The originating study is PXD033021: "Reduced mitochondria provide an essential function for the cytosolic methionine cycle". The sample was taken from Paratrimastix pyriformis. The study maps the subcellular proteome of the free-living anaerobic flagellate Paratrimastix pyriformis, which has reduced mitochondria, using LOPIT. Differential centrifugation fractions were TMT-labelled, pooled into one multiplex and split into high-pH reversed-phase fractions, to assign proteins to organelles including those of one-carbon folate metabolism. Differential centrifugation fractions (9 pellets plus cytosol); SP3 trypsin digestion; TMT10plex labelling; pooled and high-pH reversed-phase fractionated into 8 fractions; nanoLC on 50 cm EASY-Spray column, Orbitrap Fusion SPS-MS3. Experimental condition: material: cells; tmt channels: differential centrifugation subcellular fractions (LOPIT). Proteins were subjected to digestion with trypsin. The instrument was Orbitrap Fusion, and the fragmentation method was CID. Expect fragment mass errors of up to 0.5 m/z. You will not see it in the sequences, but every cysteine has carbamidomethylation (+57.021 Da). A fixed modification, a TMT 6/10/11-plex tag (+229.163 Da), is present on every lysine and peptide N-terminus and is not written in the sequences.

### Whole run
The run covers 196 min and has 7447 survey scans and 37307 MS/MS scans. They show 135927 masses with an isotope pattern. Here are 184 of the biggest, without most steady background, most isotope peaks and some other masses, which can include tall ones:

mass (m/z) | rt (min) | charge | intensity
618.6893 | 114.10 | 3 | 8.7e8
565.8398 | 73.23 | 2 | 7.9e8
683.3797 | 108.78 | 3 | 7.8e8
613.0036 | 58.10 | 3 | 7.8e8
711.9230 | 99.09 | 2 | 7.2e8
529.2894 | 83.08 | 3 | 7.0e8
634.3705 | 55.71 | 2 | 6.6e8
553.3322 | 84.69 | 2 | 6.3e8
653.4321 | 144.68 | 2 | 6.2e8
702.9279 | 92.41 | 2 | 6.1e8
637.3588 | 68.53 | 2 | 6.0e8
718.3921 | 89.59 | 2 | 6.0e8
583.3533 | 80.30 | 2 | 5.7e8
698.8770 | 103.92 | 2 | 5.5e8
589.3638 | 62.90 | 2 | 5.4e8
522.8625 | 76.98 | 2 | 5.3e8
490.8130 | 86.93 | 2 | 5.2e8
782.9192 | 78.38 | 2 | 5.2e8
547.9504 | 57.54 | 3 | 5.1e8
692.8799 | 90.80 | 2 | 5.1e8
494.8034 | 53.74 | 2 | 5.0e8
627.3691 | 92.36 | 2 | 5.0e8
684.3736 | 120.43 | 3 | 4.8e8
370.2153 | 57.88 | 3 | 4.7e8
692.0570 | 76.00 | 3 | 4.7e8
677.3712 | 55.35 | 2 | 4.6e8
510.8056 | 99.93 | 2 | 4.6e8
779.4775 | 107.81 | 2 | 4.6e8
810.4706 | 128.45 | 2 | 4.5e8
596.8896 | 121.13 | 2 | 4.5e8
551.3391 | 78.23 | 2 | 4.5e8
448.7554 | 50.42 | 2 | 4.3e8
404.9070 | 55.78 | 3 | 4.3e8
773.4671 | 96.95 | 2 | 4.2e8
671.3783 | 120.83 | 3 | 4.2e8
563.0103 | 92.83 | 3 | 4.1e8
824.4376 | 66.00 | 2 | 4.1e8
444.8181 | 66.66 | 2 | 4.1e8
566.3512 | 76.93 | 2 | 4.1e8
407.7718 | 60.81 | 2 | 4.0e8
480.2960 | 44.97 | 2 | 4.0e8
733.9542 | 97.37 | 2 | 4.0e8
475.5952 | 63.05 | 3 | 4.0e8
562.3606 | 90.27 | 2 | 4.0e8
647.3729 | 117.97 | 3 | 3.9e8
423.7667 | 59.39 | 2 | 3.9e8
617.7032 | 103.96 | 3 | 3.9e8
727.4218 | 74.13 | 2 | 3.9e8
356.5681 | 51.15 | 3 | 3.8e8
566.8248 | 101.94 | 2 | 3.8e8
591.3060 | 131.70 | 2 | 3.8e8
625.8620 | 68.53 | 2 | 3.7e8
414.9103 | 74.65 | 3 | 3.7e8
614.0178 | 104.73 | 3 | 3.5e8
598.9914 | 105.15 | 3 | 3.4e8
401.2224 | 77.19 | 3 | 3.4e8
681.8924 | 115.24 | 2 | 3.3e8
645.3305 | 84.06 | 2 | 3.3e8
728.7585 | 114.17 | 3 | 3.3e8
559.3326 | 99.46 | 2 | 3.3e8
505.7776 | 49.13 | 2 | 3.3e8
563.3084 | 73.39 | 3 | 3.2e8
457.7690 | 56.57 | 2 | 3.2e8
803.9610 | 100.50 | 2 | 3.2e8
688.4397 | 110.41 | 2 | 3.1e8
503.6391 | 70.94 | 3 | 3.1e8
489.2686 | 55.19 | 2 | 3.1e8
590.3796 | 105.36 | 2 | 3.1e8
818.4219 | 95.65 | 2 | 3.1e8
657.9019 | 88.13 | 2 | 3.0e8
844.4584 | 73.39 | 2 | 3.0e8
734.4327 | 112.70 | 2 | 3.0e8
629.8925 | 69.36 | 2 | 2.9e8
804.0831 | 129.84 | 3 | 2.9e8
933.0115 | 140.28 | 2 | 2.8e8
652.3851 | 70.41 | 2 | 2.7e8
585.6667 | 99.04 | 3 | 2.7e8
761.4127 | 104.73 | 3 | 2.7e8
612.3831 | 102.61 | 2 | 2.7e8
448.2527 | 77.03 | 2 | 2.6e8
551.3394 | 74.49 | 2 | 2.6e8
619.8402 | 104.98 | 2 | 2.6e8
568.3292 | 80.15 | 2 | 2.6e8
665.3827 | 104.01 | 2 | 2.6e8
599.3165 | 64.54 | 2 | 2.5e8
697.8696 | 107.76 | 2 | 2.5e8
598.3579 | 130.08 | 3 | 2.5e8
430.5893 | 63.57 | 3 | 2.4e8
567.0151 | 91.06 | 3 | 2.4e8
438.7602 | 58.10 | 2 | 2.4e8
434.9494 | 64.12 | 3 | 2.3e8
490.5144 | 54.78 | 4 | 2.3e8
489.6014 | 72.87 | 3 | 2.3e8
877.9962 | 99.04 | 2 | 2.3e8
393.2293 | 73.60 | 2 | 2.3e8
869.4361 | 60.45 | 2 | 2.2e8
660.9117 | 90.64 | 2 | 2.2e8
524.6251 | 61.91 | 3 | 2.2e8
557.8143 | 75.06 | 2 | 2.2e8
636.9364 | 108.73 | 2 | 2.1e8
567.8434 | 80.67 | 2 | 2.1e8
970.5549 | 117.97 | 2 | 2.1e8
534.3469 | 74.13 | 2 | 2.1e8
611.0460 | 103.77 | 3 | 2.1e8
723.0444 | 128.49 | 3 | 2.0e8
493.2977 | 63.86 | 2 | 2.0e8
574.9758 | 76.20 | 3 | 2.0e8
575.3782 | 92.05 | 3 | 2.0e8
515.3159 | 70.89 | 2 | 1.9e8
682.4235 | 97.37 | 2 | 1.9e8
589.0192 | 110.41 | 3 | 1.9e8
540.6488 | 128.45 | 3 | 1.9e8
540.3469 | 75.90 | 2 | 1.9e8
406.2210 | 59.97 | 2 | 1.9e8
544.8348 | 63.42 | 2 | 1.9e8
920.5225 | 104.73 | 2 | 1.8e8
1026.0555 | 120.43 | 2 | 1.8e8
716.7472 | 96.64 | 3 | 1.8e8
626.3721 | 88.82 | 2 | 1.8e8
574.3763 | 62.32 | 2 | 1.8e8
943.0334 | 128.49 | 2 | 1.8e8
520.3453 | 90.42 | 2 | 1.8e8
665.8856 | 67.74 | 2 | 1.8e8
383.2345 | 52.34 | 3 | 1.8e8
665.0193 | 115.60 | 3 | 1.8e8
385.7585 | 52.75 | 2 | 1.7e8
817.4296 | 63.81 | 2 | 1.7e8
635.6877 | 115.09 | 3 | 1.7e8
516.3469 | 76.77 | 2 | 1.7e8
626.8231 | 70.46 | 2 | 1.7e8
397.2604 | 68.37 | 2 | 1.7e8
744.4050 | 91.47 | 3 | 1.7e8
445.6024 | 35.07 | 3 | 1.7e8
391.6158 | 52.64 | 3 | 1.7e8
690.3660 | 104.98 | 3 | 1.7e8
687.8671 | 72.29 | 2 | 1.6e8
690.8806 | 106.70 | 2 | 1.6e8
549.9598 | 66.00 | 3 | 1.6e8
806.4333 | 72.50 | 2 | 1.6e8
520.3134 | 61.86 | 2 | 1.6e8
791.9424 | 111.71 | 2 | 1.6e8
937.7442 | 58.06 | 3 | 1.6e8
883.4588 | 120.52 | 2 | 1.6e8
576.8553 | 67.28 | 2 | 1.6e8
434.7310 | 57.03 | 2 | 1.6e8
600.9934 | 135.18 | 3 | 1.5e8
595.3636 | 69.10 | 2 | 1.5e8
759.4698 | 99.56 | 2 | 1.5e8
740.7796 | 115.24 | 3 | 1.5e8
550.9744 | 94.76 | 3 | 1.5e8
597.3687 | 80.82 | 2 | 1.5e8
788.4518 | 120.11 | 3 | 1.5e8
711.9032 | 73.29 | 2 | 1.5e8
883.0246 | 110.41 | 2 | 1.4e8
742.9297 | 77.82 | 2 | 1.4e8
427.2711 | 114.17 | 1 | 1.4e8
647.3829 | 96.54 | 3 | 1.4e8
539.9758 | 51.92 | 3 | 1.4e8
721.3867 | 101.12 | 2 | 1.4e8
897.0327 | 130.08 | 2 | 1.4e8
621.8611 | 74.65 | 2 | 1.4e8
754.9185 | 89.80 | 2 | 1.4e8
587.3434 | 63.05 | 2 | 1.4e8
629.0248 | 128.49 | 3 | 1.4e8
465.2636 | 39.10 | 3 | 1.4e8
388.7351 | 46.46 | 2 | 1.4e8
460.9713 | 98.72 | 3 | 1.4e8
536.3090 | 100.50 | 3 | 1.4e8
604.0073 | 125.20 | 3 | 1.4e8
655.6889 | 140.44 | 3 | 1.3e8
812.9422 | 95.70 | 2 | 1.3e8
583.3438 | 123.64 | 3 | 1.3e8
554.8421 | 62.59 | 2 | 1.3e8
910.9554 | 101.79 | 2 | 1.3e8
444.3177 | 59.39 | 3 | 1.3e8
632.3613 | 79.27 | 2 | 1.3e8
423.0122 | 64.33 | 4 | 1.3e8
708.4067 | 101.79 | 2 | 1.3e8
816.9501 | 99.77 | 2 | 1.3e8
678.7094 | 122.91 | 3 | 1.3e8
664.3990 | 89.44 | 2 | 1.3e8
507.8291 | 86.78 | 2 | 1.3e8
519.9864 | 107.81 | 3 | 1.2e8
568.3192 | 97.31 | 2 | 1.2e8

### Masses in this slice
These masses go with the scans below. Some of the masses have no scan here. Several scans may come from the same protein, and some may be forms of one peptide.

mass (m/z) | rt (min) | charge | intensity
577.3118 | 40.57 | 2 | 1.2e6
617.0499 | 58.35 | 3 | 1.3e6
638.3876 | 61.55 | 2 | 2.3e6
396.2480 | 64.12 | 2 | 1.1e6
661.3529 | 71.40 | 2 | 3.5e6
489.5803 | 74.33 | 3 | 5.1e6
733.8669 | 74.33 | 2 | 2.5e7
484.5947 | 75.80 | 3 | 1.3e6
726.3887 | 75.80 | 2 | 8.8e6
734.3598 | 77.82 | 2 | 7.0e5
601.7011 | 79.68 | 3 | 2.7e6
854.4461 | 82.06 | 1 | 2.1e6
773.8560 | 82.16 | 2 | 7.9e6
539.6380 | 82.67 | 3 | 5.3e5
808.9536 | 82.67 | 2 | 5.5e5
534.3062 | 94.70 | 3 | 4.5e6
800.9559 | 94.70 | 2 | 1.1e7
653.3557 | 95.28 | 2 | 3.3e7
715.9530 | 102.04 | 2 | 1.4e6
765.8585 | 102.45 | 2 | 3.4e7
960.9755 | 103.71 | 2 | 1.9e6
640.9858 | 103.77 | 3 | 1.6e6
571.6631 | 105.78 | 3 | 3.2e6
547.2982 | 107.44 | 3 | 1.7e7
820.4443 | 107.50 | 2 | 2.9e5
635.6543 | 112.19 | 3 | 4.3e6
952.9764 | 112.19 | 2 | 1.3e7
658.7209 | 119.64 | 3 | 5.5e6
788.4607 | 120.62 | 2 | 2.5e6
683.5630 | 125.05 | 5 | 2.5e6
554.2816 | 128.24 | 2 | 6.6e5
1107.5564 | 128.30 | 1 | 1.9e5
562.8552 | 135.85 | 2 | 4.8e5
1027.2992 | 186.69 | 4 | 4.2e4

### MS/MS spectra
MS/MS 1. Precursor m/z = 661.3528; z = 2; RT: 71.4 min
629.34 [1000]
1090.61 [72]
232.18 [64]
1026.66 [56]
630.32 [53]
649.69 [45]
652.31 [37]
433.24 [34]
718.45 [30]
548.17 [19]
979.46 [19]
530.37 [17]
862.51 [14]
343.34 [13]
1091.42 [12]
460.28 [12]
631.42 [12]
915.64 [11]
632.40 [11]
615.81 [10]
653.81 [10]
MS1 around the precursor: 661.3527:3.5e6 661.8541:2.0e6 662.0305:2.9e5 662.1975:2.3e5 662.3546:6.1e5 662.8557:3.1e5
Matched peaks:
| m/z | ion |
|---|---|
| 232.18 | y2 |
| 460.28 | y4 |
| 862.51 | b6 |
| 1090.61 | b8 |
| 652.31 | prec-H2O^2 |
| 1091.42 | b8 13C |
Potential peptides: {"LAAM(ox)TELDGR": "90%"}

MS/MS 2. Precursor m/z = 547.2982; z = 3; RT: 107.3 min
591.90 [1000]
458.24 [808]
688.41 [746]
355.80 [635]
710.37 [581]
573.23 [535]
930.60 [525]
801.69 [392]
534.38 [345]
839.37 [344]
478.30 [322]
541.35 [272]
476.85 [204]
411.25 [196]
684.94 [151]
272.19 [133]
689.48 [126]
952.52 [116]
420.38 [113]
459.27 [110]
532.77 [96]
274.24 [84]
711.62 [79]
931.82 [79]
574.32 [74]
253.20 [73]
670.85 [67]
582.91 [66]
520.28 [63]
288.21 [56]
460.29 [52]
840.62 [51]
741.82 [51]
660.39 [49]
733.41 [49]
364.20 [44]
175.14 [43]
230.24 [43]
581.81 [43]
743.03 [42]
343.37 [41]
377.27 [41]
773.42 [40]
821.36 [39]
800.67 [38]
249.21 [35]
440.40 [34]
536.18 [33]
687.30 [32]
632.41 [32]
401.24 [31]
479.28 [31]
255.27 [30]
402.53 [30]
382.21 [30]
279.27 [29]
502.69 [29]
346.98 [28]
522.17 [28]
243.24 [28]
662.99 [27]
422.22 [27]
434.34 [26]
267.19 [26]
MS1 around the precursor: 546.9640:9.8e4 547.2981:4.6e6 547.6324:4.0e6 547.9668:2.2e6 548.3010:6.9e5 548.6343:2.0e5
Matched peaks:
| m/z | ion |
|---|---|
| 175.14 | y1 |
| 272.19 | y2 |
| 458.24 | y3 |
| 573.23 | y4 |
| 710.37 | y5 |
| 355.80 | y5^2 |
| 839.37 | y6 |
| 420.38 | y6^2 |
| 952.52 | y7 |
| 476.85 | y7^2 |
| 581.81 | y9^2 |
| 632.41 | y10^2 |
| 377.27 | b1 |
| 478.30 | b2 |
| 688.41 | b4 |
| 401.24 | b5^2 |
| 930.60 | b6 |
| 534.38 | b7^2 |
| 591.90 | b8^2 |
| 684.94 | b9^2 |
| 733.41 | b10^2 |
| 821.36 | y6-H2O |
| 411.25 | y6-H2O^2 |
| 541.35 | prec-H2O^3 |
| 459.27 | y3 13C |
| 479.28 | b2 13C |
| 574.32 | y4 13C |
| 689.48 | b4 13C |
Potential peptides: {"FTPLLEHDWPR": "99%"}

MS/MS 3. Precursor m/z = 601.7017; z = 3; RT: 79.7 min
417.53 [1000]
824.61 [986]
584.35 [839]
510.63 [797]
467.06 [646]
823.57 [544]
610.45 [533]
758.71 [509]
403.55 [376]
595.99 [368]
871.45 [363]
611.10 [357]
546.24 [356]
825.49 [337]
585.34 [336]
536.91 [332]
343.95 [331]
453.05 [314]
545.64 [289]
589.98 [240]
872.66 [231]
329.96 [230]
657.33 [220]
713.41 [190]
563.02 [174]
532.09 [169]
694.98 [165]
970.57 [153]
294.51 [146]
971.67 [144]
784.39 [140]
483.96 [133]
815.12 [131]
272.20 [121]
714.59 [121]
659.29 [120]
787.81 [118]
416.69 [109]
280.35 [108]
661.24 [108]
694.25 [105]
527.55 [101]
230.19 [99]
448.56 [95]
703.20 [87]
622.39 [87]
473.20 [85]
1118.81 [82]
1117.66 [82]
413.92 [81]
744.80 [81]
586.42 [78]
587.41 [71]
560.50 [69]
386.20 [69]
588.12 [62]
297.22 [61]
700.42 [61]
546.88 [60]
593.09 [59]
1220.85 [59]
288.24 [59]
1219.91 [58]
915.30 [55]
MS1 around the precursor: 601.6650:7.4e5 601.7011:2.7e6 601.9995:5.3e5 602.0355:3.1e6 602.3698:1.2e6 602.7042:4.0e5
Matched peaks:
| m/z | ion |
|---|---|
| 288.24 | y2 |
| 584.35 | y5 |
| 713.41 | y6 |
| 784.39 | y7 |
| 871.45 | y8 |
| 970.57 | y9 |
| 1117.66 | y10 |
| 294.51 | b1^2 |
| 343.95 | b2^2 |
| 417.53 | b3^2 |
| 467.06 | b4^2 |
| 510.63 | b5^2 |
| 546.24 | b6^2 |
| 1219.91 | b7 |
| 610.45 | b7^2 |
| 659.29 | b8^2 |
| 694.25 | b9^2 |
| 758.71 | b10^2 |
| 815.12 | b11^2 |
| 536.91 | b6-H2O^2 |
| 595.99 | prec-H2O^3 |
| 585.34 | y5 13C |
Potential peptides: {"KVFVSAEPAQIR": "99%"}

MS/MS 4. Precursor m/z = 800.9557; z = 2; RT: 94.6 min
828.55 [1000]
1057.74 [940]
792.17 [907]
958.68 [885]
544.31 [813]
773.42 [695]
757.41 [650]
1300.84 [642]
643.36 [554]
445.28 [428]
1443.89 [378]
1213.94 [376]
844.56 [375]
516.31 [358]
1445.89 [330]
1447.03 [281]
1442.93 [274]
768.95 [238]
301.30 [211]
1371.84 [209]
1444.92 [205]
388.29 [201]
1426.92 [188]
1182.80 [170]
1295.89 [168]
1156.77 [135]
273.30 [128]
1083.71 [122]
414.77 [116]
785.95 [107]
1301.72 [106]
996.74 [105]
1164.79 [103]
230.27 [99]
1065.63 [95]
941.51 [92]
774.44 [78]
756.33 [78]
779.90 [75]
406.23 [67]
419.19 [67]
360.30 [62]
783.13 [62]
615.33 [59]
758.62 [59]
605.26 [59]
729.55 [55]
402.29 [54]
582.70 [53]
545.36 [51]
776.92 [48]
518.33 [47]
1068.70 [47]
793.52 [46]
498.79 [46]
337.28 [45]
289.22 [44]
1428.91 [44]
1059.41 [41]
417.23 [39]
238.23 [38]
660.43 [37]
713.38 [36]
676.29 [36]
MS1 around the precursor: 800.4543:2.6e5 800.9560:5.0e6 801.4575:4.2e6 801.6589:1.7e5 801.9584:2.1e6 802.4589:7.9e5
Matched peaks:
| m/z | ion |
|---|---|
| 419.19 | y3 |
| 518.33 | y4 |
| 605.26 | y5 |
| 676.29 | y6 |
| 773.42 | y7 |
| 844.56 | y8 |
| 958.68 | y9 |
| 1057.74 | y10 |
| 1156.77 | y11 |
| 1213.94 | y12 |
| 1300.84 | y13 |
| 301.30 | b1 |
| 388.29 | b2 |
| 445.28 | b3 |
| 544.31 | b4 |
| 643.36 | b5 |
| 757.41 | b6 |
| 828.55 | b7 |
| 996.74 | b9 |
| 1083.71 | b10 |
| 1182.80 | b11 |
| 1295.89 | b12 |
| 1426.92 | b13 |
| 289.22 | y2-NH3 |
| 402.29 | y3-NH3 |
| 941.51 | y9-NH3 |
| 1065.63 | b10-H2O |
| 1164.79 | b11-H2O |
| 273.30 | a1 |
| 360.30 | a2 |
| 417.23 | a3 |
| 729.55 | a6 |
| 792.17 | prec-H2O^2 |
| 545.36 | b4 13C |
| 774.44 | y7 13C |
| 1301.72 | y13 13C |
Potential peptides: {"ASGVVNAPASVIMR": "99%"}

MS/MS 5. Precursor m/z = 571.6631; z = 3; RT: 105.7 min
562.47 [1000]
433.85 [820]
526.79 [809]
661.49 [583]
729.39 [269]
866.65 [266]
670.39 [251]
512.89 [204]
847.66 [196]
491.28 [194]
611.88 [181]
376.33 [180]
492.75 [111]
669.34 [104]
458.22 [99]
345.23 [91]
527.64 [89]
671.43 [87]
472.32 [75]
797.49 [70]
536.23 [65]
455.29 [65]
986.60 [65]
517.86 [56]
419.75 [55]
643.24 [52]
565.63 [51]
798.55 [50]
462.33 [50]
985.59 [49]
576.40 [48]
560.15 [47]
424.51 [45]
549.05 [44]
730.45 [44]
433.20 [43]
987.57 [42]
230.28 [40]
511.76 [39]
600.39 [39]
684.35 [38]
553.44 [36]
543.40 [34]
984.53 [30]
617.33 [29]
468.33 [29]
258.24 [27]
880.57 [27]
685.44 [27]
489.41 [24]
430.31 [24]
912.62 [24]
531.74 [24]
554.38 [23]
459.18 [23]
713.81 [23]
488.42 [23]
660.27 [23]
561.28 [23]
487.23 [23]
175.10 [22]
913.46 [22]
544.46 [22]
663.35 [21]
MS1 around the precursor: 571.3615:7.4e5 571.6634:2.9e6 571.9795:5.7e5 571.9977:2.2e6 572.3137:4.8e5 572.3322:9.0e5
Matched peaks:
| m/z | ion |
|---|---|
| 376.33 | y1 |
| 491.28 | y2 |
| 562.47 | y3 |
| 661.49 | y4 |
| 847.66 | y5 |
| 424.51 | y5^2 |
| 984.53 | y6 |
| 492.75 | y6^2 |
| 430.31 | b2 |
| 487.23 | b3 |
| 600.39 | b4 |
| 729.39 | b5 |
| 866.65 | b6 |
| 433.85 | b6^2 |
| 526.79 | b7^2 |
| 576.40 | b8^2 |
| 611.88 | b9^2 |
| 669.34 | b10^2 |
| 730.45 | b5 13C |
Potential peptides: {"ISGLEHWVADK": "99%"}

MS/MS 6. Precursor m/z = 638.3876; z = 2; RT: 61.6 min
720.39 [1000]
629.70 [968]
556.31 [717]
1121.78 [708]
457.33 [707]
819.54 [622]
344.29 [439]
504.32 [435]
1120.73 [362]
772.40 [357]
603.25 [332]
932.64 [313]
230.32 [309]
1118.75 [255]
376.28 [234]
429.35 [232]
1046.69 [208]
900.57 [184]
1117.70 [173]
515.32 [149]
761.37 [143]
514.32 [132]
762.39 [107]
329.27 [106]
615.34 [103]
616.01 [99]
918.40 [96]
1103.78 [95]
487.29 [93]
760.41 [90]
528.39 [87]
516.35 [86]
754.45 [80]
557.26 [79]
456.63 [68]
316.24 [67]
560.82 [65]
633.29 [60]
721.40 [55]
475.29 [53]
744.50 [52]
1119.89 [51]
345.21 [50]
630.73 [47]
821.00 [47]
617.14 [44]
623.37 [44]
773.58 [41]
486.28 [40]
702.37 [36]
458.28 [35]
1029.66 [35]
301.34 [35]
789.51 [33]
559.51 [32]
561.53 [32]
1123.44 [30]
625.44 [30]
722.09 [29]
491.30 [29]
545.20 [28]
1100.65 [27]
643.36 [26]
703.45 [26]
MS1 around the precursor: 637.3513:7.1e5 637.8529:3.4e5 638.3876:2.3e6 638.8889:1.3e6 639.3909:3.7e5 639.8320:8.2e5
Matched peaks:
| m/z | ion |
|---|---|
| 376.28 | y1 |
| 504.32 | y2 |
| 633.29 | y3 |
| 720.39 | y4 |
| 819.54 | y5 |
| 932.64 | y6 |
| 344.29 | b1 |
| 457.33 | b2 |
| 556.31 | b3 |
| 643.36 | b4 |
| 772.40 | b5 |
| 900.57 | b6 |
| 486.28 | y2-H2O |
| 487.29 | y2-NH3 |
| 615.34 | y3-H2O |
| 702.37 | y4-H2O |
| 625.44 | b4-H2O |
| 754.45 | b5-H2O |
| 316.24 | a1 |
| 429.35 | a2 |
| 528.39 | a3 |
| 744.50 | a5 |
| 629.70 | prec-H2O^2 |
| 458.28 | b2 13C |
| 557.26 | b3 13C |
| 721.40 | y4 13C |
| 773.58 | b5 13C |
Potential peptides: {"NLVSEQK": "99%"}

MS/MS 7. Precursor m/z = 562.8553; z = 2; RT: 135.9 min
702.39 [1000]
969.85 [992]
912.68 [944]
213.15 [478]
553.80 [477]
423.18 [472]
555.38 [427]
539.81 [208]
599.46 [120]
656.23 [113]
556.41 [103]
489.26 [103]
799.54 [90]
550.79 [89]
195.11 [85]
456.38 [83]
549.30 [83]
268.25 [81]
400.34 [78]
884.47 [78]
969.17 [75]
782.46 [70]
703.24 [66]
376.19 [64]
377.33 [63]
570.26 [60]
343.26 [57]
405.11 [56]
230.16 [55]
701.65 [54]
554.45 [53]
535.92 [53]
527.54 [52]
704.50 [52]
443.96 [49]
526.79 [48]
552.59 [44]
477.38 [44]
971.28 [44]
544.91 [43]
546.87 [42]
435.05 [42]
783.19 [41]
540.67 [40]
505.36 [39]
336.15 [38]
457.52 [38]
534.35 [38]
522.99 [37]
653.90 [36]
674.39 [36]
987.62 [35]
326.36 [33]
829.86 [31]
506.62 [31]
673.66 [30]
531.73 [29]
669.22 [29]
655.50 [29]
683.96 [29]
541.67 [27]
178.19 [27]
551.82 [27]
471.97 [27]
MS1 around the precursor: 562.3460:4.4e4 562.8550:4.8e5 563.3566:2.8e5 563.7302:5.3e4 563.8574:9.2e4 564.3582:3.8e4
Matched peaks:
| m/z | ion |
|---|---|
| 213.15 | y2 |
| 423.18 | y4 |
| 570.26 | y5 |
| 782.46 | y7 |
| 343.26 | b1 |
| 456.38 | b2 |
| 555.38 | b3 |
| 702.39 | b4 |
| 799.54 | b5 |
| 912.68 | b6 |
| 969.85 | b7 |
| 195.11 | y2-H2O |
| 527.54 | a3 |
| 553.80 | prec-H2O^2 |
| 556.41 | b3 13C |
| 703.24 | b4 13C |
Potential peptides: {"LLVFPIGH": "99%"}

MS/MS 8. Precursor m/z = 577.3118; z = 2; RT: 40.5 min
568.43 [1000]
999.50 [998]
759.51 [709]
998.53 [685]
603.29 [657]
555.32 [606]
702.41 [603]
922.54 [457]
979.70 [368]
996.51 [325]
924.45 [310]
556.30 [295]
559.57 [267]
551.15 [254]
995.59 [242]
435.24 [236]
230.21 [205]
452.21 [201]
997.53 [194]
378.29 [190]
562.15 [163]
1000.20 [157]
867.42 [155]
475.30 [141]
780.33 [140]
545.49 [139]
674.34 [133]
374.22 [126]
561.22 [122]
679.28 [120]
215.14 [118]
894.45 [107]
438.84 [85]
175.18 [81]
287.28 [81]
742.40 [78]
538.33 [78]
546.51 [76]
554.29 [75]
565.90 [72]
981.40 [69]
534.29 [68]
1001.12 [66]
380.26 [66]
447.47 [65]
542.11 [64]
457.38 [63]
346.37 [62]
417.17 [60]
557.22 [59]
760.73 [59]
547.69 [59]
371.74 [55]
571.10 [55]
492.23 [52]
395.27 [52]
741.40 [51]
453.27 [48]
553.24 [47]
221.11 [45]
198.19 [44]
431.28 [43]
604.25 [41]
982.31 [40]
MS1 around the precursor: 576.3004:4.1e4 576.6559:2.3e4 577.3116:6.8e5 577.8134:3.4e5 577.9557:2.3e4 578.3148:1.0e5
Matched peaks:
| m/z | ion |
|---|---|
| 175.18 | y1 |
| 395.27 | y3 |
| 452.21 | y4 |
| 551.15 | y5 |
| 679.28 | y6 |
| 780.33 | y7 |
| 867.42 | y8 |
| 287.28 | b1 |
| 374.22 | b2 |
| 475.30 | b3 |
| 603.29 | b4 |
| 702.41 | b5 |
| 759.51 | b6 |
| 922.54 | b7 |
| 215.14 | y2-NH3 |
| 435.24 | y4-NH3 |
| 534.29 | y5-NH3 |
| 457.38 | b3-H2O |
| 741.40 | b6-H2O |
| 742.40 | b6-NH3 |
| 346.37 | a2 |
| 894.45 | a7 |
| 568.43 | prec-H2O^2 |
| 453.27 | y4 13C |
| 604.25 | b4 13C |
Potential peptides: {"GSTQVGYGR": "99%"}

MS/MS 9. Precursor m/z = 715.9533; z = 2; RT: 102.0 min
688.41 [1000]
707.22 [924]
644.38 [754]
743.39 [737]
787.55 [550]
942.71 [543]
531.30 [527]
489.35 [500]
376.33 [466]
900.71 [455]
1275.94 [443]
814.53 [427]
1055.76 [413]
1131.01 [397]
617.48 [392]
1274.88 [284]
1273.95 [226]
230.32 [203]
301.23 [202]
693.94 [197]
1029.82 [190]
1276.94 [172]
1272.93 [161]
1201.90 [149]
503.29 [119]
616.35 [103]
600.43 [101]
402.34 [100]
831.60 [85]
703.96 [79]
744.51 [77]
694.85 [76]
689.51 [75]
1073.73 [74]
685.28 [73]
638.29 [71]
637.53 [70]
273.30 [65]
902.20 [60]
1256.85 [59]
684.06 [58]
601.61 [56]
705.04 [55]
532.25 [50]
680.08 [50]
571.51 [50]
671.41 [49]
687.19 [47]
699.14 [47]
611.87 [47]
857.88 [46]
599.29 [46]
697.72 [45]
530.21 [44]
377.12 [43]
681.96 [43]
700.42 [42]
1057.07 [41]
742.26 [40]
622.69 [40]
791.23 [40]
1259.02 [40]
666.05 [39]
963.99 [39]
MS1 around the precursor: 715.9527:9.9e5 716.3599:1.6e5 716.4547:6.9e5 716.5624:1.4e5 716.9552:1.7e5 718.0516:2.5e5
Matched peaks:
| m/z | ion |
|---|---|
| 376.33 | y1 |
| 489.35 | y2 |
| 617.48 | y3 |
| 688.41 | y4 |
| 787.55 | y5 |
| 900.71 | y6 |
| 1029.82 | y7 |
| 1131.01 | y8 |
| 301.23 | b1 |
| 402.34 | b2 |
| 531.30 | b3 |
| 644.38 | b4 |
| 743.39 | b5 |
| 814.53 | b6 |
| 942.71 | b7 |
| 1055.76 | b8 |
| 600.43 | y3-NH3 |
| 671.41 | y4-NH3 |
| 273.30 | a1 |
| 503.29 | a3 |
| 616.35 | a4 |
| 707.22 | prec-H2O^2 |
| 532.25 | b3 13C |
| 689.51 | y4 13C |
| 744.51 | b5 13C |
Potential peptides: {"ATELVAQLK": "99%"}

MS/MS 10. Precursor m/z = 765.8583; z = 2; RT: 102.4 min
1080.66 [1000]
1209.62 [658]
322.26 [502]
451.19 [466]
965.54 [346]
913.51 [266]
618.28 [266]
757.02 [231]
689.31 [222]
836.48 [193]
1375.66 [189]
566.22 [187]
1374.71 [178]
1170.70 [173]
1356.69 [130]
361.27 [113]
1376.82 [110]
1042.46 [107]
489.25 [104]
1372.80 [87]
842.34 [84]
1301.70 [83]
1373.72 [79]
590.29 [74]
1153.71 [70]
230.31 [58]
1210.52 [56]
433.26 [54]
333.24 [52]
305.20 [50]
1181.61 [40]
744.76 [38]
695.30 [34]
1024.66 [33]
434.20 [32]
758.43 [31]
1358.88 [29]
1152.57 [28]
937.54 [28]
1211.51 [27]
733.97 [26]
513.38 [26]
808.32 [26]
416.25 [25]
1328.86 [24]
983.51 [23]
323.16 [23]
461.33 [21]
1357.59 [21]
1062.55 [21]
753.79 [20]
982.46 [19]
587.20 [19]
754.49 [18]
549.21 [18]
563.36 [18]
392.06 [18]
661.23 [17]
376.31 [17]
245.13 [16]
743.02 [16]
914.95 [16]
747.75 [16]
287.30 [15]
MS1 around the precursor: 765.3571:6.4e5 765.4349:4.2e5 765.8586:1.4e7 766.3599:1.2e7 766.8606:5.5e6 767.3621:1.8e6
Matched peaks:
| m/z | ion |
|---|---|
| 322.26 | y2 |
| 451.19 | y3 |
| 566.22 | y4 |
| 695.30 | y5 |
| 842.34 | y6 |
| 913.51 | y7 |
| 1042.46 | y8 |
| 1170.70 | y9 |
| 361.27 | b1 |
| 489.25 | b2 |
| 618.28 | b3 |
| 689.31 | b4 |
| 836.48 | b5 |
| 965.54 | b6 |
| 1080.66 | b7 |
| 1209.62 | b8 |
| 1356.69 | b9 |
| 305.20 | y2-NH3 |
| 433.26 | y3-H2O |
| 1024.66 | y8-H2O |
| 1152.57 | y9-H2O |
| 1062.55 | b7-H2O |
| 333.24 | a1 |
| 461.33 | a2 |
| 590.29 | a3 |
| 937.54 | a6 |
| 1181.61 | a8 |
| 757.02 | prec-H2O^2 |
| 1210.52 | b8 13C |
| 1357.59 | b9 13C |
Potential peptides: {"MQEAFEDEFR": "99%"}

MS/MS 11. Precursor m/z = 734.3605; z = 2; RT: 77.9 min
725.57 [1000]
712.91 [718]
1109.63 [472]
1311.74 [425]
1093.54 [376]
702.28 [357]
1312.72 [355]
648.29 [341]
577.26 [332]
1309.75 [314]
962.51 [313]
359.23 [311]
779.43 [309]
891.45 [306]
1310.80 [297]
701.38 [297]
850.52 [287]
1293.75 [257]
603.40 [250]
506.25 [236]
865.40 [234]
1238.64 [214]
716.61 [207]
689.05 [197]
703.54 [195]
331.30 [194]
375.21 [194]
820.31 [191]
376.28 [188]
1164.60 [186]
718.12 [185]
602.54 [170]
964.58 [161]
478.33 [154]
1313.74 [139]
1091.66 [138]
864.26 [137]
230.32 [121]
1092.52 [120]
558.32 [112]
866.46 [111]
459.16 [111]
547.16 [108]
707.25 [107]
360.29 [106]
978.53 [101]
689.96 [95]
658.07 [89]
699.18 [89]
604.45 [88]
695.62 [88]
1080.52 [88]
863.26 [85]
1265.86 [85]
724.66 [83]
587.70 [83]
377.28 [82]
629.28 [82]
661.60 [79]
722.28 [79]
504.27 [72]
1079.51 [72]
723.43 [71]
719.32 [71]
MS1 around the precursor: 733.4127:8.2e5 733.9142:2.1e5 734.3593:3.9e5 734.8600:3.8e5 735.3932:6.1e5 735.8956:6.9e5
Matched peaks:
| m/z | ion |
|---|---|
| 375.21 | y3 |
| 504.27 | y4 |
| 820.31 | y7 |
| 891.45 | y8 |
| 962.51 | y9 |
| 1109.63 | y10 |
| 359.23 | b1 |
| 506.25 | b2 |
| 577.26 | b3 |
| 648.29 | b4 |
| 779.43 | b5 |
| 850.52 | b6 |
| 964.58 | b7 |
| 1093.54 | b8 |
| 1164.60 | b9 |
| 1293.75 | b10 |
| 331.30 | a1 |
| 478.33 | a2 |
| 725.57 | prec-H2O^2 |
| 360.29 | b1 13C |
Potential peptides: {"EFAAMANEAQ(deam)R": "99%"}

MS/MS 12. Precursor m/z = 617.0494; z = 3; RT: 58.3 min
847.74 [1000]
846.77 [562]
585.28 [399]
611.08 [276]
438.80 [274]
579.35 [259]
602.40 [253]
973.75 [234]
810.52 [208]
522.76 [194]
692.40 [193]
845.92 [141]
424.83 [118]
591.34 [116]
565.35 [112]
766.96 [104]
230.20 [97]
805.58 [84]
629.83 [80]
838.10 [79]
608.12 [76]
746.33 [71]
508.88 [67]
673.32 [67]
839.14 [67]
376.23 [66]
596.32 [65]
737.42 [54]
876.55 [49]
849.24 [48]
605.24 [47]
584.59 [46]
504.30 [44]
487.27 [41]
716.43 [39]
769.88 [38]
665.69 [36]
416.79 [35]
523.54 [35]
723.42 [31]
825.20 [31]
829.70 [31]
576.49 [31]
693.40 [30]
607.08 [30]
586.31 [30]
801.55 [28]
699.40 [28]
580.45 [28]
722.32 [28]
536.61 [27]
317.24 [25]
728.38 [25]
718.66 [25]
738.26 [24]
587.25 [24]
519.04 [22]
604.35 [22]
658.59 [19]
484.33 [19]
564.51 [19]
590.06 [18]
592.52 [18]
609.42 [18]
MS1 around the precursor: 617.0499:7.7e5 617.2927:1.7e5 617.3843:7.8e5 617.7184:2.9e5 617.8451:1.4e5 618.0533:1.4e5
Matched peaks:
| m/z | ion |
|---|---|
| 376.23 | y1 |
| 504.30 | y2 |
| 591.34 | y3 |
| 692.40 | y4 |
| 805.58 | y5 |
| 766.96 | y10^2 |
| 317.24 | b1 |
| 522.76 | b6^2 |
| 579.35 | b7^2 |
| 438.80 | y6^2 or b4^2 |
| 973.75 | y7 or b5 |
| 611.08 | prec-H2O^3 |
| 592.52 | y3 13C |
| 693.40 | y4 13C |
Potential peptides: {"STTKPALTSQK": "99%"}

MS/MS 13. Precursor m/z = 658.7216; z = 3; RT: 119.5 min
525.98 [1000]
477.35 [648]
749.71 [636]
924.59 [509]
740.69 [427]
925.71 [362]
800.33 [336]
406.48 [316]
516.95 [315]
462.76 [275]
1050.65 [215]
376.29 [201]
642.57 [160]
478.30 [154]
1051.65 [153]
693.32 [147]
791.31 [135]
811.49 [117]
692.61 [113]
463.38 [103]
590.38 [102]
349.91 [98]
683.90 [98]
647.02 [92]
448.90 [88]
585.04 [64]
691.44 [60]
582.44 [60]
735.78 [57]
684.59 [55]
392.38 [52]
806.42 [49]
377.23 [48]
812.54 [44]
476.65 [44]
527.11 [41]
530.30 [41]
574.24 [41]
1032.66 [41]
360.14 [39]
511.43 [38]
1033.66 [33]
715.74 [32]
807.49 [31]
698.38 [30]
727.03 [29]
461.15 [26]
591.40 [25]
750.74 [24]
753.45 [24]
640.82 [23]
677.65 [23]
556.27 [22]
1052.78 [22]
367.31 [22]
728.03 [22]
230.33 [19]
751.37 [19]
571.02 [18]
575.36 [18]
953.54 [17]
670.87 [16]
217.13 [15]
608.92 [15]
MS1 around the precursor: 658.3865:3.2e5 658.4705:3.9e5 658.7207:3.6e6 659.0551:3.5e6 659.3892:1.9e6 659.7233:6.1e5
Matched peaks:
| m/z | ion |
|---|---|
| 376.29 | y1 |
| 477.35 | y2 |
| 590.38 | y3 |
| 691.44 | y4 |
| 806.42 | y5 |
| 953.54 | y6 |
| 1050.65 | y7 |
| 525.98 | y7^2 |
| 582.44 | y8^2 |
| 367.31 | b1 |
| 530.30 | b2 |
| 698.38 | b4 |
| 349.91 | b4^2 |
| 811.49 | b5 |
| 406.48 | b5^2 |
| 924.59 | b6 |
| 462.76 | b6^2 |
| 511.43 | b7^2 |
| 585.04 | b8^2 |
| 642.57 | b9^2 |
| 693.32 | b10^2 |
| 749.71 | b11^2 |
| 800.33 | b12^2 |
| 1032.66 | y7-H2O |
| 516.95 | y7-H2O^2 |
| 683.90 | b10-H2O^2 |
| 740.69 | b11-H2O^2 |
| 377.23 | y1 13C |
| 478.30 | y2 13C |
| 591.40 | y3 13C |
| 807.49 | y5 13C |
| 812.54 | b5 13C |
| 925.71 | b6 13C |
| 1033.66 | y7-H2O 13C |
| 1051.65 | y7 13C |
Potential peptides: {"HYPALIPFDTLTK": "99%"}

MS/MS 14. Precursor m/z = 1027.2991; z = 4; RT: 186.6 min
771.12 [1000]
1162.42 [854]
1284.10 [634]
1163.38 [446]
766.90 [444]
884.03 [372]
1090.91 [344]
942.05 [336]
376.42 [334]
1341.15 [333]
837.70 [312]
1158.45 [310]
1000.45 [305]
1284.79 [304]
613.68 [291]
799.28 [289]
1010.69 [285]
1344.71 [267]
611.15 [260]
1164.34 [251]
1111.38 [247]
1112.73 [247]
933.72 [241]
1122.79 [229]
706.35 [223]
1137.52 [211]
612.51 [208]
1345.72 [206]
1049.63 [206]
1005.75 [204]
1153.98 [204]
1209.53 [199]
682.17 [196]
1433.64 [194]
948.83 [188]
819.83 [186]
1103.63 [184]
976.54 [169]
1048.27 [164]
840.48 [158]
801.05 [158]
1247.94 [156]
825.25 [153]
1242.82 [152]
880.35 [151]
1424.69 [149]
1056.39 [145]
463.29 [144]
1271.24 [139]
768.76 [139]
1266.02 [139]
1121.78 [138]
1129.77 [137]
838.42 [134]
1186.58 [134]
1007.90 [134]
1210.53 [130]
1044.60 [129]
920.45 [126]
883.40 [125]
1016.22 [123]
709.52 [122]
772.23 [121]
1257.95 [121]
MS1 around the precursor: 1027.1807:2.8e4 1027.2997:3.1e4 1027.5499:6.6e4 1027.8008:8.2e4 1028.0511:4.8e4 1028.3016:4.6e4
Matched peaks:
| m/z | ion |
|---|---|
| 376.42 | y1 |
| 463.29 | y2 |
| 706.35 | y4 |
| 1112.73 | y17^2 |
| 1284.10 | y21^2 |
| 942.05 | b17^2 |
| 1049.63 | b19^2 |
| 1284.79 | b23^2 |
| 1111.38 | b9-H2O |
| 1162.42 | y18^2 or b21-H2O^2 |
Potential peptides: {"SPLDELSGTIGQIGSVVNTPFVQQYGQQ(deam)LINESK": "20%", "SPLDELSGTIGQIGSVVNTPFVQ(deam)QYGQQLINESK": "20%", "SPLDELSGTIGQIGSVVNTPFVQQYGQ(deam)QLINESK": "15%", "SPLDELSGTIGQIGSVVNTPFVQQ(deam)YGQQLINESK": "15%"}
Too few site-determining ions to place the modification firmly.

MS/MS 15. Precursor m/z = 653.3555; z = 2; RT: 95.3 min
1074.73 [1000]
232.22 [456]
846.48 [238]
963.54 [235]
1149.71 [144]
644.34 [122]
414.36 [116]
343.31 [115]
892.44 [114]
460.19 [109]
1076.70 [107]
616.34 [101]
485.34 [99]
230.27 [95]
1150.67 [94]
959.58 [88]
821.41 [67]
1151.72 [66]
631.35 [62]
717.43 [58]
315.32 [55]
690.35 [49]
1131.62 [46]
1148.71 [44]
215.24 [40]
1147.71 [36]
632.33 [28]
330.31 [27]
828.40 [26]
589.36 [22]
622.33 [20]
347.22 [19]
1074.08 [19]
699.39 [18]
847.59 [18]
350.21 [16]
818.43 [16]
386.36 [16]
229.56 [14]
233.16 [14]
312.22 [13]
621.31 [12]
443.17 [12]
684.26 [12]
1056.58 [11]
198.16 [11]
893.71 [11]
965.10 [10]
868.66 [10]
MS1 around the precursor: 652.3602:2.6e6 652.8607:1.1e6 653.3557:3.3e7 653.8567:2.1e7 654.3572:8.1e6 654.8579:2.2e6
Relative to scan 1, this peptide measures about 15.99 Da lighter. Shared peaks include that scan's y2 and y4. Moved by the same mass: that scan's b6 to 846.48, b8 to 1074.73.
Matched peaks:
| m/z | ion |
|---|---|
| 232.22 | y2 |
| 347.22 | y3 |
| 460.19 | y4 |
| 589.36 | y5 |
| 690.35 | y6 |
| 821.41 | y7 |
| 892.44 | y8 |
| 963.54 | y9 |
| 343.31 | b1 |
| 414.36 | b2 |
| 485.34 | b3 |
| 616.34 | b4 |
| 717.43 | b5 |
| 846.48 | b6 |
| 959.58 | b7 |
| 1074.73 | b8 |
| 1131.62 | b9 |
| 215.24 | y2-NH3 |
| 330.31 | y3-NH3 |
| 699.39 | b5-H2O |
| 828.40 | b6-H2O |
| 1056.58 | b8-H2O |
| 315.32 | a1 |
| 386.36 | a2 |
| 644.34 | prec-H2O^2 |
| 847.59 | b6 13C |
Potential peptides: {"LAAMTELDGR": "99%"}

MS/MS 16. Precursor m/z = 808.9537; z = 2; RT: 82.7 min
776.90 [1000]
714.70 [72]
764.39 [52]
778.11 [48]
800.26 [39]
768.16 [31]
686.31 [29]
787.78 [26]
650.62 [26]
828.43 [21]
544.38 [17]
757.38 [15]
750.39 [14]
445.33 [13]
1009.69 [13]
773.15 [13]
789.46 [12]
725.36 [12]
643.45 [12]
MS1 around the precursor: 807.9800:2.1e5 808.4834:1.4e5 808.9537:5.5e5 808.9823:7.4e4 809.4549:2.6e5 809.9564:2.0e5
Relative to scan 4, the neutral mass is about 16.00 Da heavier. The peaks in common include that scan's b3, b4, b5 and b7.
Matched peaks:
| m/z | ion |
|---|---|
| 445.33 | b3 |
| 544.38 | b4 |
| 643.45 | b5 |
| 828.43 | b7 |
Potential peptides: {"ASGVVNAPASVIM(ox)R": "90%"}

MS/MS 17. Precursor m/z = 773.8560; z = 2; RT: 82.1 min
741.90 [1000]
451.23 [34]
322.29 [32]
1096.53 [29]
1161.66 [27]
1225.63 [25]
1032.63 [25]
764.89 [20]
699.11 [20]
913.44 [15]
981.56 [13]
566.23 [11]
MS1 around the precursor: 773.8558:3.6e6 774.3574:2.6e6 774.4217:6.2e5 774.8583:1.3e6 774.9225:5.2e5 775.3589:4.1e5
Against scan 10, the neutral mass is about 16.00 Da heavier. The peaks in common include that scan's y2, y3, y4 and y7. Shifted by that mass: that scan's b6 to 981.56, b7 to 1096.53, b8 to 1225.63.
Matched peaks:
| m/z | ion |
|---|---|
| 322.29 | y2 |
| 451.23 | y3 |
| 566.23 | y4 |
| 913.44 | y7 |
| 981.56 | b6 |
| 1096.53 | b7 |
| 1225.63 | b8 |
| 764.89 | prec-H2O^2 |
Potential peptides: {"M(ox)QEAFEDEFR": "90%"}

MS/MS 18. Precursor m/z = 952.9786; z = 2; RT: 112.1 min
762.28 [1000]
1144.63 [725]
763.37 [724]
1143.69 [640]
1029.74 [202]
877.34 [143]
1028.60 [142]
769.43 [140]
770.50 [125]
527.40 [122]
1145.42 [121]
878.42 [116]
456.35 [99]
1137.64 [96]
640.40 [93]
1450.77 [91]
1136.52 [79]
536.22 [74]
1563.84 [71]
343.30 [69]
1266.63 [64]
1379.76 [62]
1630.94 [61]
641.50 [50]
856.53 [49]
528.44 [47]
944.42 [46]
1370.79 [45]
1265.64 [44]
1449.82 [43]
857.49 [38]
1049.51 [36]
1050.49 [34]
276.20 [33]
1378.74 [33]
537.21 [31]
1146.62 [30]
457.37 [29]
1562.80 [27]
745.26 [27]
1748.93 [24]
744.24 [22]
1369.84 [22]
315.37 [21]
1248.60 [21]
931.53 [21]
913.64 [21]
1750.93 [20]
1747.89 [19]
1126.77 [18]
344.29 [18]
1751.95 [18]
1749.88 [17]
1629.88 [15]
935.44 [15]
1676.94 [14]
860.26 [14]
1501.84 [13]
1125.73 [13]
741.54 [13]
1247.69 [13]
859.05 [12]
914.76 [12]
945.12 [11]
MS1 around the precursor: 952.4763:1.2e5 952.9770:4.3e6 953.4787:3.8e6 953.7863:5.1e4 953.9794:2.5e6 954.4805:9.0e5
Matched peaks:
| m/z | ion |
|---|---|
| 276.20 | y2 |
| 536.22 | y4 |
| 762.28 | y6 |
| 877.34 | y7 |
| 1049.51 | y9 |
| 1136.52 | y10 |
| 1265.64 | y11 |
| 1562.80 | y14 |
| 343.30 | b1 |
| 456.35 | b2 |
| 527.40 | b3 |
| 640.40 | b4 |
| 769.43 | b5 |
| 856.53 | b6 |
| 913.64 | b7 |
| 1028.60 | b8 |
| 1143.69 | b9 |
| 1369.84 | b11 |
| 1629.88 | b13 |
| 744.24 | y6-H2O |
| 745.26 | y6-NH3 |
| 1248.60 | y11-NH3 |
| 315.37 | a1 |
| 457.37 | b2 13C |
| 528.44 | b3 13C |
| 537.21 | y4 13C |
| 641.50 | b4 13C |
| 914.76 | b7 13C |
Potential peptides: {"LLALESGDDPEMETR": "99%"}

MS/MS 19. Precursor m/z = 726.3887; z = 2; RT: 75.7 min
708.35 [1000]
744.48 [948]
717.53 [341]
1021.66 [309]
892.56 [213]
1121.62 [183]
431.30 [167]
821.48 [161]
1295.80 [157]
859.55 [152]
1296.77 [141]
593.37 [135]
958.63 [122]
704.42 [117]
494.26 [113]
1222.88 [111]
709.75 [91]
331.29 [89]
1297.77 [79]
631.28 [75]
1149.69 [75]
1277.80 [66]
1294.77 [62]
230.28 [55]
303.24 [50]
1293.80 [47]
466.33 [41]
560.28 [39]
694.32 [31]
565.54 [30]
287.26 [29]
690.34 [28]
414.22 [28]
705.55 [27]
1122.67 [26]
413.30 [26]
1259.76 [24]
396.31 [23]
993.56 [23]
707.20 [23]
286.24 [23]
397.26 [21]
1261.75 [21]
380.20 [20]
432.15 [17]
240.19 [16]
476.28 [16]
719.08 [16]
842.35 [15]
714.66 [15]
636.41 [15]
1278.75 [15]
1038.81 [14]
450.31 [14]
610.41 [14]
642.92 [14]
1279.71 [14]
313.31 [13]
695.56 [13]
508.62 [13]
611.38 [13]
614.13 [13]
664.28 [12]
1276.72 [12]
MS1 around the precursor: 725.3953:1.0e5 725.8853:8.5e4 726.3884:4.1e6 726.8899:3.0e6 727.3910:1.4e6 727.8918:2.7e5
Matched peaks:
| m/z | ion |
|---|---|
| 431.30 | y3 |
| 560.28 | y4 |
| 631.28 | y5 |
| 744.48 | y6 |
| 859.55 | y7 |
| 958.63 | y8 |
| 1121.62 | y9 |
| 331.29 | b1 |
| 494.26 | b2 |
| 593.37 | b3 |
| 708.35 | b4 |
| 821.48 | b5 |
| 892.56 | b6 |
| 1021.66 | b7 |
| 1149.69 | b8 |
| 1277.80 | b9 |
| 286.24 | y2-NH3 |
| 413.30 | y3-H2O |
| 414.22 | y3-NH3 |
| 690.34 | b4-H2O |
| 1259.76 | b9-H2O |
| 466.33 | a2 |
| 565.54 | a3 |
| 993.56 | a7 |
| 717.53 | prec-H2O^2 |
| 432.15 | y3 13C |
| 1122.67 | y9 13C |
| 1278.75 | b9 13C |
Potential peptides: {"TYVDLAEQQR": "99%"}

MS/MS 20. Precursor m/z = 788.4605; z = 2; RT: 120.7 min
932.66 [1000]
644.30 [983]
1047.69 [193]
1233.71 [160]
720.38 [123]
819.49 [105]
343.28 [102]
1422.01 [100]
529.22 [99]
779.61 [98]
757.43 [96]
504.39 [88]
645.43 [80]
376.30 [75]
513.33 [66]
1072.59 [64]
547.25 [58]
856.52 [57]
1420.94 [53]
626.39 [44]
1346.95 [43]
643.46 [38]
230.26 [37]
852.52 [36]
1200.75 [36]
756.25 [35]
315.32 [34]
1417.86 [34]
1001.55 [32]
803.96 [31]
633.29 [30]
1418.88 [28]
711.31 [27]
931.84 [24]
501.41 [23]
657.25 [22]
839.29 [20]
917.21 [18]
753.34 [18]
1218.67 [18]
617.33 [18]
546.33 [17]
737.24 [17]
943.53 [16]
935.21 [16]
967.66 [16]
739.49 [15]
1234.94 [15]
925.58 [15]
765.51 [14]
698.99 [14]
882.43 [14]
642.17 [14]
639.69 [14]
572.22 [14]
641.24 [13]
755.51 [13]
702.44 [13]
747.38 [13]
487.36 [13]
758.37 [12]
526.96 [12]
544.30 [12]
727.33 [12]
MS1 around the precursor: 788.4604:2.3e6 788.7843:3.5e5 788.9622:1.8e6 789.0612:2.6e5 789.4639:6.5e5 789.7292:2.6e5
Relative to scan 6, this peptide measures about 300.15 Da heavier. Shared peaks include that scan's y1, y2, y3, y4, y5 and y6. Shifted by that mass: that scan's b1 to 644.30 (b3 here), b2 to 757.43 (b4 here), b3 to 856.52 (b5 here), b4 to 943.53 (b6 here), b5 to 1072.59 (b7 here).
Matched peaks:
| m/z | ion |
|---|---|
| 376.30 | y1 |
| 504.39 | y2 |
| 633.29 | y3 |
| 720.38 | y4 |
| 819.49 | y5 |
| 932.66 | y6 |
| 1047.69 | y7 |
| 1233.71 | y8 |
| 343.28 | b1 |
| 529.22 | b2 |
| 644.30 | b3 |
| 757.43 | b4 |
| 856.52 | b5 |
| 943.53 | b6 |
| 1072.59 | b7 |
| 1200.75 | b8 |
| 626.39 | b3-H2O |
| 739.49 | b4-H2O |
| 925.58 | b6-H2O |
| 315.32 | a1 |
| 501.41 | a2 |
| 779.61 | prec-H2O^2 |
| 645.43 | b3 13C |
| 758.37 | b4 13C |
Potential peptides: {"LWN(deam)LVSEQK": "99%"}

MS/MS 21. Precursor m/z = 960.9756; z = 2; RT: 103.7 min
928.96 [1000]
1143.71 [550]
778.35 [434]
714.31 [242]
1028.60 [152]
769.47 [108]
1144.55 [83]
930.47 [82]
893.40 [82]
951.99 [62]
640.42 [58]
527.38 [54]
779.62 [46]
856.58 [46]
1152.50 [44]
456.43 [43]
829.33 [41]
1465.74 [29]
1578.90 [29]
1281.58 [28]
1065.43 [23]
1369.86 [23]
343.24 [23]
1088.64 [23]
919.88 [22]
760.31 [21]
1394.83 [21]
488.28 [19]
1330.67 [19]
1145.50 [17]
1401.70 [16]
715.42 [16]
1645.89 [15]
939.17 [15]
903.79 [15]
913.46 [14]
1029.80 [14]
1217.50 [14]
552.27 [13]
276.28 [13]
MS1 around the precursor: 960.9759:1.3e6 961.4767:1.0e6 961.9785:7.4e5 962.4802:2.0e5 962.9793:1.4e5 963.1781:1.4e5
Compared with scan 18, the neutral mass is about 15.99 Da heavier. The peaks in common include that scan's b3, b4, b5, b6, b8, b9, b11 and y2. Shifted by that mass: scan 18's b13 to 1645.89, y4 to 552.27, y6 to 778.35, y7 to 893.40, y9 to 1065.43.
Matched peaks:
| m/z | ion |
|---|---|
| 276.28 | y2 |
| 552.27 | y4 |
| 778.35 | y6 |
| 893.40 | y7 |
| 1065.43 | y9 |
| 1152.50 | y10 |
| 1281.58 | y11 |
| 1465.74 | y13 |
| 1578.90 | y14 |
| 343.24 | b1 |
| 456.43 | b2 |
| 527.38 | b3 |
| 640.42 | b4 |
| 769.47 | b5 |
| 856.58 | b6 |
| 1028.60 | b8 |
| 1143.71 | b9 |
| 1369.86 | b11 |
| 1645.89 | b13 |
| 760.31 | y6-H2O |
| 951.99 | prec-H2O^2 |
| 1029.80 | b8 13C |
| 1144.55 | b9 13C |
Potential peptides: {"LLALESGDDPEM(ox)ETR": "99%"}

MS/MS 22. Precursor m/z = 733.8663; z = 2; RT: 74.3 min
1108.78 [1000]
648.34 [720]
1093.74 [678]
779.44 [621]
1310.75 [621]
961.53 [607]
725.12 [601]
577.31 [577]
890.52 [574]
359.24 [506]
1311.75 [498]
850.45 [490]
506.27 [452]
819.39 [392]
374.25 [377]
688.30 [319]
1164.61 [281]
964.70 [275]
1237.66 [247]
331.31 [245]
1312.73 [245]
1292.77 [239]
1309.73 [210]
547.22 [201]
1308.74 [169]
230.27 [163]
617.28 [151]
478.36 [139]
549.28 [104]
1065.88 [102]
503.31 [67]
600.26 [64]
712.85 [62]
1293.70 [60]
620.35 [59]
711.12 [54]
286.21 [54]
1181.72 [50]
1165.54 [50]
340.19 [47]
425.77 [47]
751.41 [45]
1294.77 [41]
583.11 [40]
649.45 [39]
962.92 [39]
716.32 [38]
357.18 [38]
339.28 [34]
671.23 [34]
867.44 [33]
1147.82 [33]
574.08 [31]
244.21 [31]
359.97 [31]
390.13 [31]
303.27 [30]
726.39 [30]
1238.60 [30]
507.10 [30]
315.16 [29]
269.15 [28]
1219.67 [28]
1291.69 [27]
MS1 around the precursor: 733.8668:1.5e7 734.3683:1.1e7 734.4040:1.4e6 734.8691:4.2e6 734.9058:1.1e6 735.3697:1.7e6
Relative to scan 11, this peptide measures about 0.99 Da lighter. Recurring here: scan 11's b2, b3, b4, b5, b6, b7, b8 and b9.
Matched peaks:
| m/z | ion |
|---|---|
| 303.27 | y2 |
| 374.25 | y3 |
| 503.31 | y4 |
| 617.28 | y5 |
| 688.30 | y6 |
| 819.39 | y7 |
| 890.52 | y8 |
| 961.53 | y9 |
| 1108.78 | y10 |
| 359.24 | b1 |
| 506.27 | b2 |
| 577.31 | b3 |
| 648.34 | b4 |
| 779.44 | b5 |
| 850.45 | b6 |
| 964.70 | b7 |
| 1093.74 | b8 |
| 1164.61 | b9 |
| 1292.77 | b10 |
| 286.21 | y2-NH3 |
| 357.18 | y3-NH3 |
| 600.26 | y5-NH3 |
| 671.23 | y6-NH3 |
| 331.31 | a1 |
| 478.36 | a2 |
| 549.28 | a3 |
| 620.35 | a4 |
| 751.41 | a5 |
| 725.12 | prec-H2O^2 |
| 507.10 | b2 13C |
| 649.45 | b4 13C |
| 1165.54 | b9 13C |
| 1293.70 | b10 13C |
Potential peptides: {"EFAAMANEAQR": "99%"}

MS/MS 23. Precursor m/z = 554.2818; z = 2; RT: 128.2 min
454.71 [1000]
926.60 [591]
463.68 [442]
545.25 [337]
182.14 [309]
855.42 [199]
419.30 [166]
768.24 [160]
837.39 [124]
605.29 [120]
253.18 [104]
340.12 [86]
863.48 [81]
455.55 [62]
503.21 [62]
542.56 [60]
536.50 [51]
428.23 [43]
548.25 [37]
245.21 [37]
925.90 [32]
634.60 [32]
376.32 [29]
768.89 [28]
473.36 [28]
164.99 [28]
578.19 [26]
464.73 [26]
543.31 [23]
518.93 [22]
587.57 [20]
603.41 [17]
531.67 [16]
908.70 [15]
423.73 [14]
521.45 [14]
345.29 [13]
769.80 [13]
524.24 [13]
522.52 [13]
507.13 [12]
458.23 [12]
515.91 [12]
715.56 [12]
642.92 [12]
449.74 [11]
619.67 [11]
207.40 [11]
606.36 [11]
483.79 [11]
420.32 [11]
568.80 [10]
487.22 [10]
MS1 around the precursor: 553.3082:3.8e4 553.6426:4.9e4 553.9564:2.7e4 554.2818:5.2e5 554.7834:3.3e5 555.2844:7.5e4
Matched peaks:
| m/z | ion |
|---|---|
| 182.14 | y1 |
| 253.18 | y2 |
| 340.12 | y3 |
| 503.21 | y4 |
| 605.29 | b3 |
| 768.24 | b4 |
| 855.42 | b5 |
| 926.60 | b6 |
| 837.39 | b5-H2O |
| 545.25 | prec-H2O^2 |
| 606.36 | b3 13C |
Potential peptides: {"DLFYSAY": "99%"}

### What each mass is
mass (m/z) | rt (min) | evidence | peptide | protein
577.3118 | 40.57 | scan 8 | GSTQVGYGR | Large ribosomal subunit protein uL15 (A0ABQ8UV06)
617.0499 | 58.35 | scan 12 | STTKPALTSQK | Alpha-actinin A (A0ABQ8U4V7)
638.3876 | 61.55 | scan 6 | NLVSEQK | Large ribosomal subunit protein uL15 (A0ABQ8UV06)
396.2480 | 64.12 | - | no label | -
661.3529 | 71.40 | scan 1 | LAAM(ox)TELDGR | Alpha-actinin A (A0ABQ8U4V7)
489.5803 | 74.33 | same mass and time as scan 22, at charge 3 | EFAAMANEAQR | Alpha-actinin A (A0ABQ8U4V7)
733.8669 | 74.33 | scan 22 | EFAAMANEAQR | Alpha-actinin A (A0ABQ8U4V7)
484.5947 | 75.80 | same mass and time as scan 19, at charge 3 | TYVDLAEQQR | Alpha-actinin A (A0ABQ8U4V7)
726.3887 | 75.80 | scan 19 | TYVDLAEQQR | Alpha-actinin A (A0ABQ8U4V7)
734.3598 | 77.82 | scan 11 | EFAAMANEAQ(deam)R | Alpha-actinin A (A0ABQ8U4V7)
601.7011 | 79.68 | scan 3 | KVFVSAEPAQIR | Alpha-actinin A (A0ABQ8U4V7)
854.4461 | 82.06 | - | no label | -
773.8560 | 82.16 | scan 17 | M(ox)QEAFEDEFR | Alpha-actinin A (A0ABQ8U4V7)
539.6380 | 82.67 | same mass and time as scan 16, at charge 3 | ASGVVNAPASVIM(ox)R | Phosphatidylcholine transfer protein (A0ABQ8UKD8)
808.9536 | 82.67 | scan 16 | ASGVVNAPASVIM(ox)R | Phosphatidylcholine transfer protein (A0ABQ8UKD8)
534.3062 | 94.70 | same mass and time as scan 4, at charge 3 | ASGVVNAPASVIMR | Phosphatidylcholine transfer protein (A0ABQ8UKD8)
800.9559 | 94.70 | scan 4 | ASGVVNAPASVIMR | Phosphatidylcholine transfer protein (A0ABQ8UKD8)
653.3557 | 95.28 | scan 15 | LAAMTELDGR | Alpha-actinin A (A0ABQ8U4V7)
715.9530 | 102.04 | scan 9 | ATELVAQLK | Alpha-actinin A (A0ABQ8U4V7)
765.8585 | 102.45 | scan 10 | MQEAFEDEFR | Alpha-actinin A (A0ABQ8U4V7)
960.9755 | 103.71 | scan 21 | LLALESGDDPEM(ox)ETR | Phosphatidylcholine transfer protein (A0ABQ8UKD8)
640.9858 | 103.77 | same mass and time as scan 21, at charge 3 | LLALESGDDPEM(ox)ETR | Phosphatidylcholine transfer protein (A0ABQ8UKD8)
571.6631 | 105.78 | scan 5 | ISGLEHWVADK | Alpha-actinin A (A0ABQ8U4V7)
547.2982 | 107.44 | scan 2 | FTPLLEHDWPR | Phosphatidylcholine transfer protein (A0ABQ8UKD8)
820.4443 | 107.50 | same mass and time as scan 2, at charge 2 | FTPLLEHDWPR | Phosphatidylcholine transfer protein (A0ABQ8UKD8)
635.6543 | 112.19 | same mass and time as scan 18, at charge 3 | LLALESGDDPEMETR | Phosphatidylcholine transfer protein (A0ABQ8UKD8)
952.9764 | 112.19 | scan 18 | LLALESGDDPEMETR | Phosphatidylcholine transfer protein (A0ABQ8UKD8)
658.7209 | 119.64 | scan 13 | HYPALIPFDTLTK | Alpha-actinin A (A0ABQ8U4V7)
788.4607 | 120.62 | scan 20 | LWN(deam)LVSEQK | Large ribosomal subunit protein uL15 (A0ABQ8UV06)
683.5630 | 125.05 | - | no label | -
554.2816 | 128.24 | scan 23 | DLFYSAY | Phosphatidylcholine transfer protein (A0ABQ8UKD8)
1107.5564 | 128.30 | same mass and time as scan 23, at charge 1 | DLFYSAY | Phosphatidylcholine transfer protein (A0ABQ8UKD8)
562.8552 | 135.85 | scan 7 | LLVFPIGH | Protein YIF1 (A0ABQ8UNL5)
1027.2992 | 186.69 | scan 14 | SPLDELSGTIGQIGSVVNTPFVQQYGQQ(deam)LINESK (only a guess) | Protein YIF1 (A0ABQ8UNL5), if the peptide is right

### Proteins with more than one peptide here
- Scans 1, 3, 5, 9, 10, 11, 12, 13, 15, 17, 19 and 22: 9 peptides of Alpha-actinin A (PAPYR_10900, A0ABQ8U4V7). These scans cover residues 85-96, 166-178, 261-269, 299-309, 432-442, 464-473, 541-551, 594-603 and 663-672 of its 1554 residues.
- Scans 2, 4, 16, 18, 21 and 23: 4 peptides of Phosphatidylcholine transfer protein (PAPYR_4442, A0ABQ8UKD8). These scans cover residues 165-179, 202-215, 274-280 and 355-365 of its 369 residues.
- Scans 6, 8 and 20: 3 peptides of Large ribosomal subunit protein uL15 (PAPYR_1399, A0ABQ8UV06). These scans cover residues 169-177 and 234-242 of its 315 residues.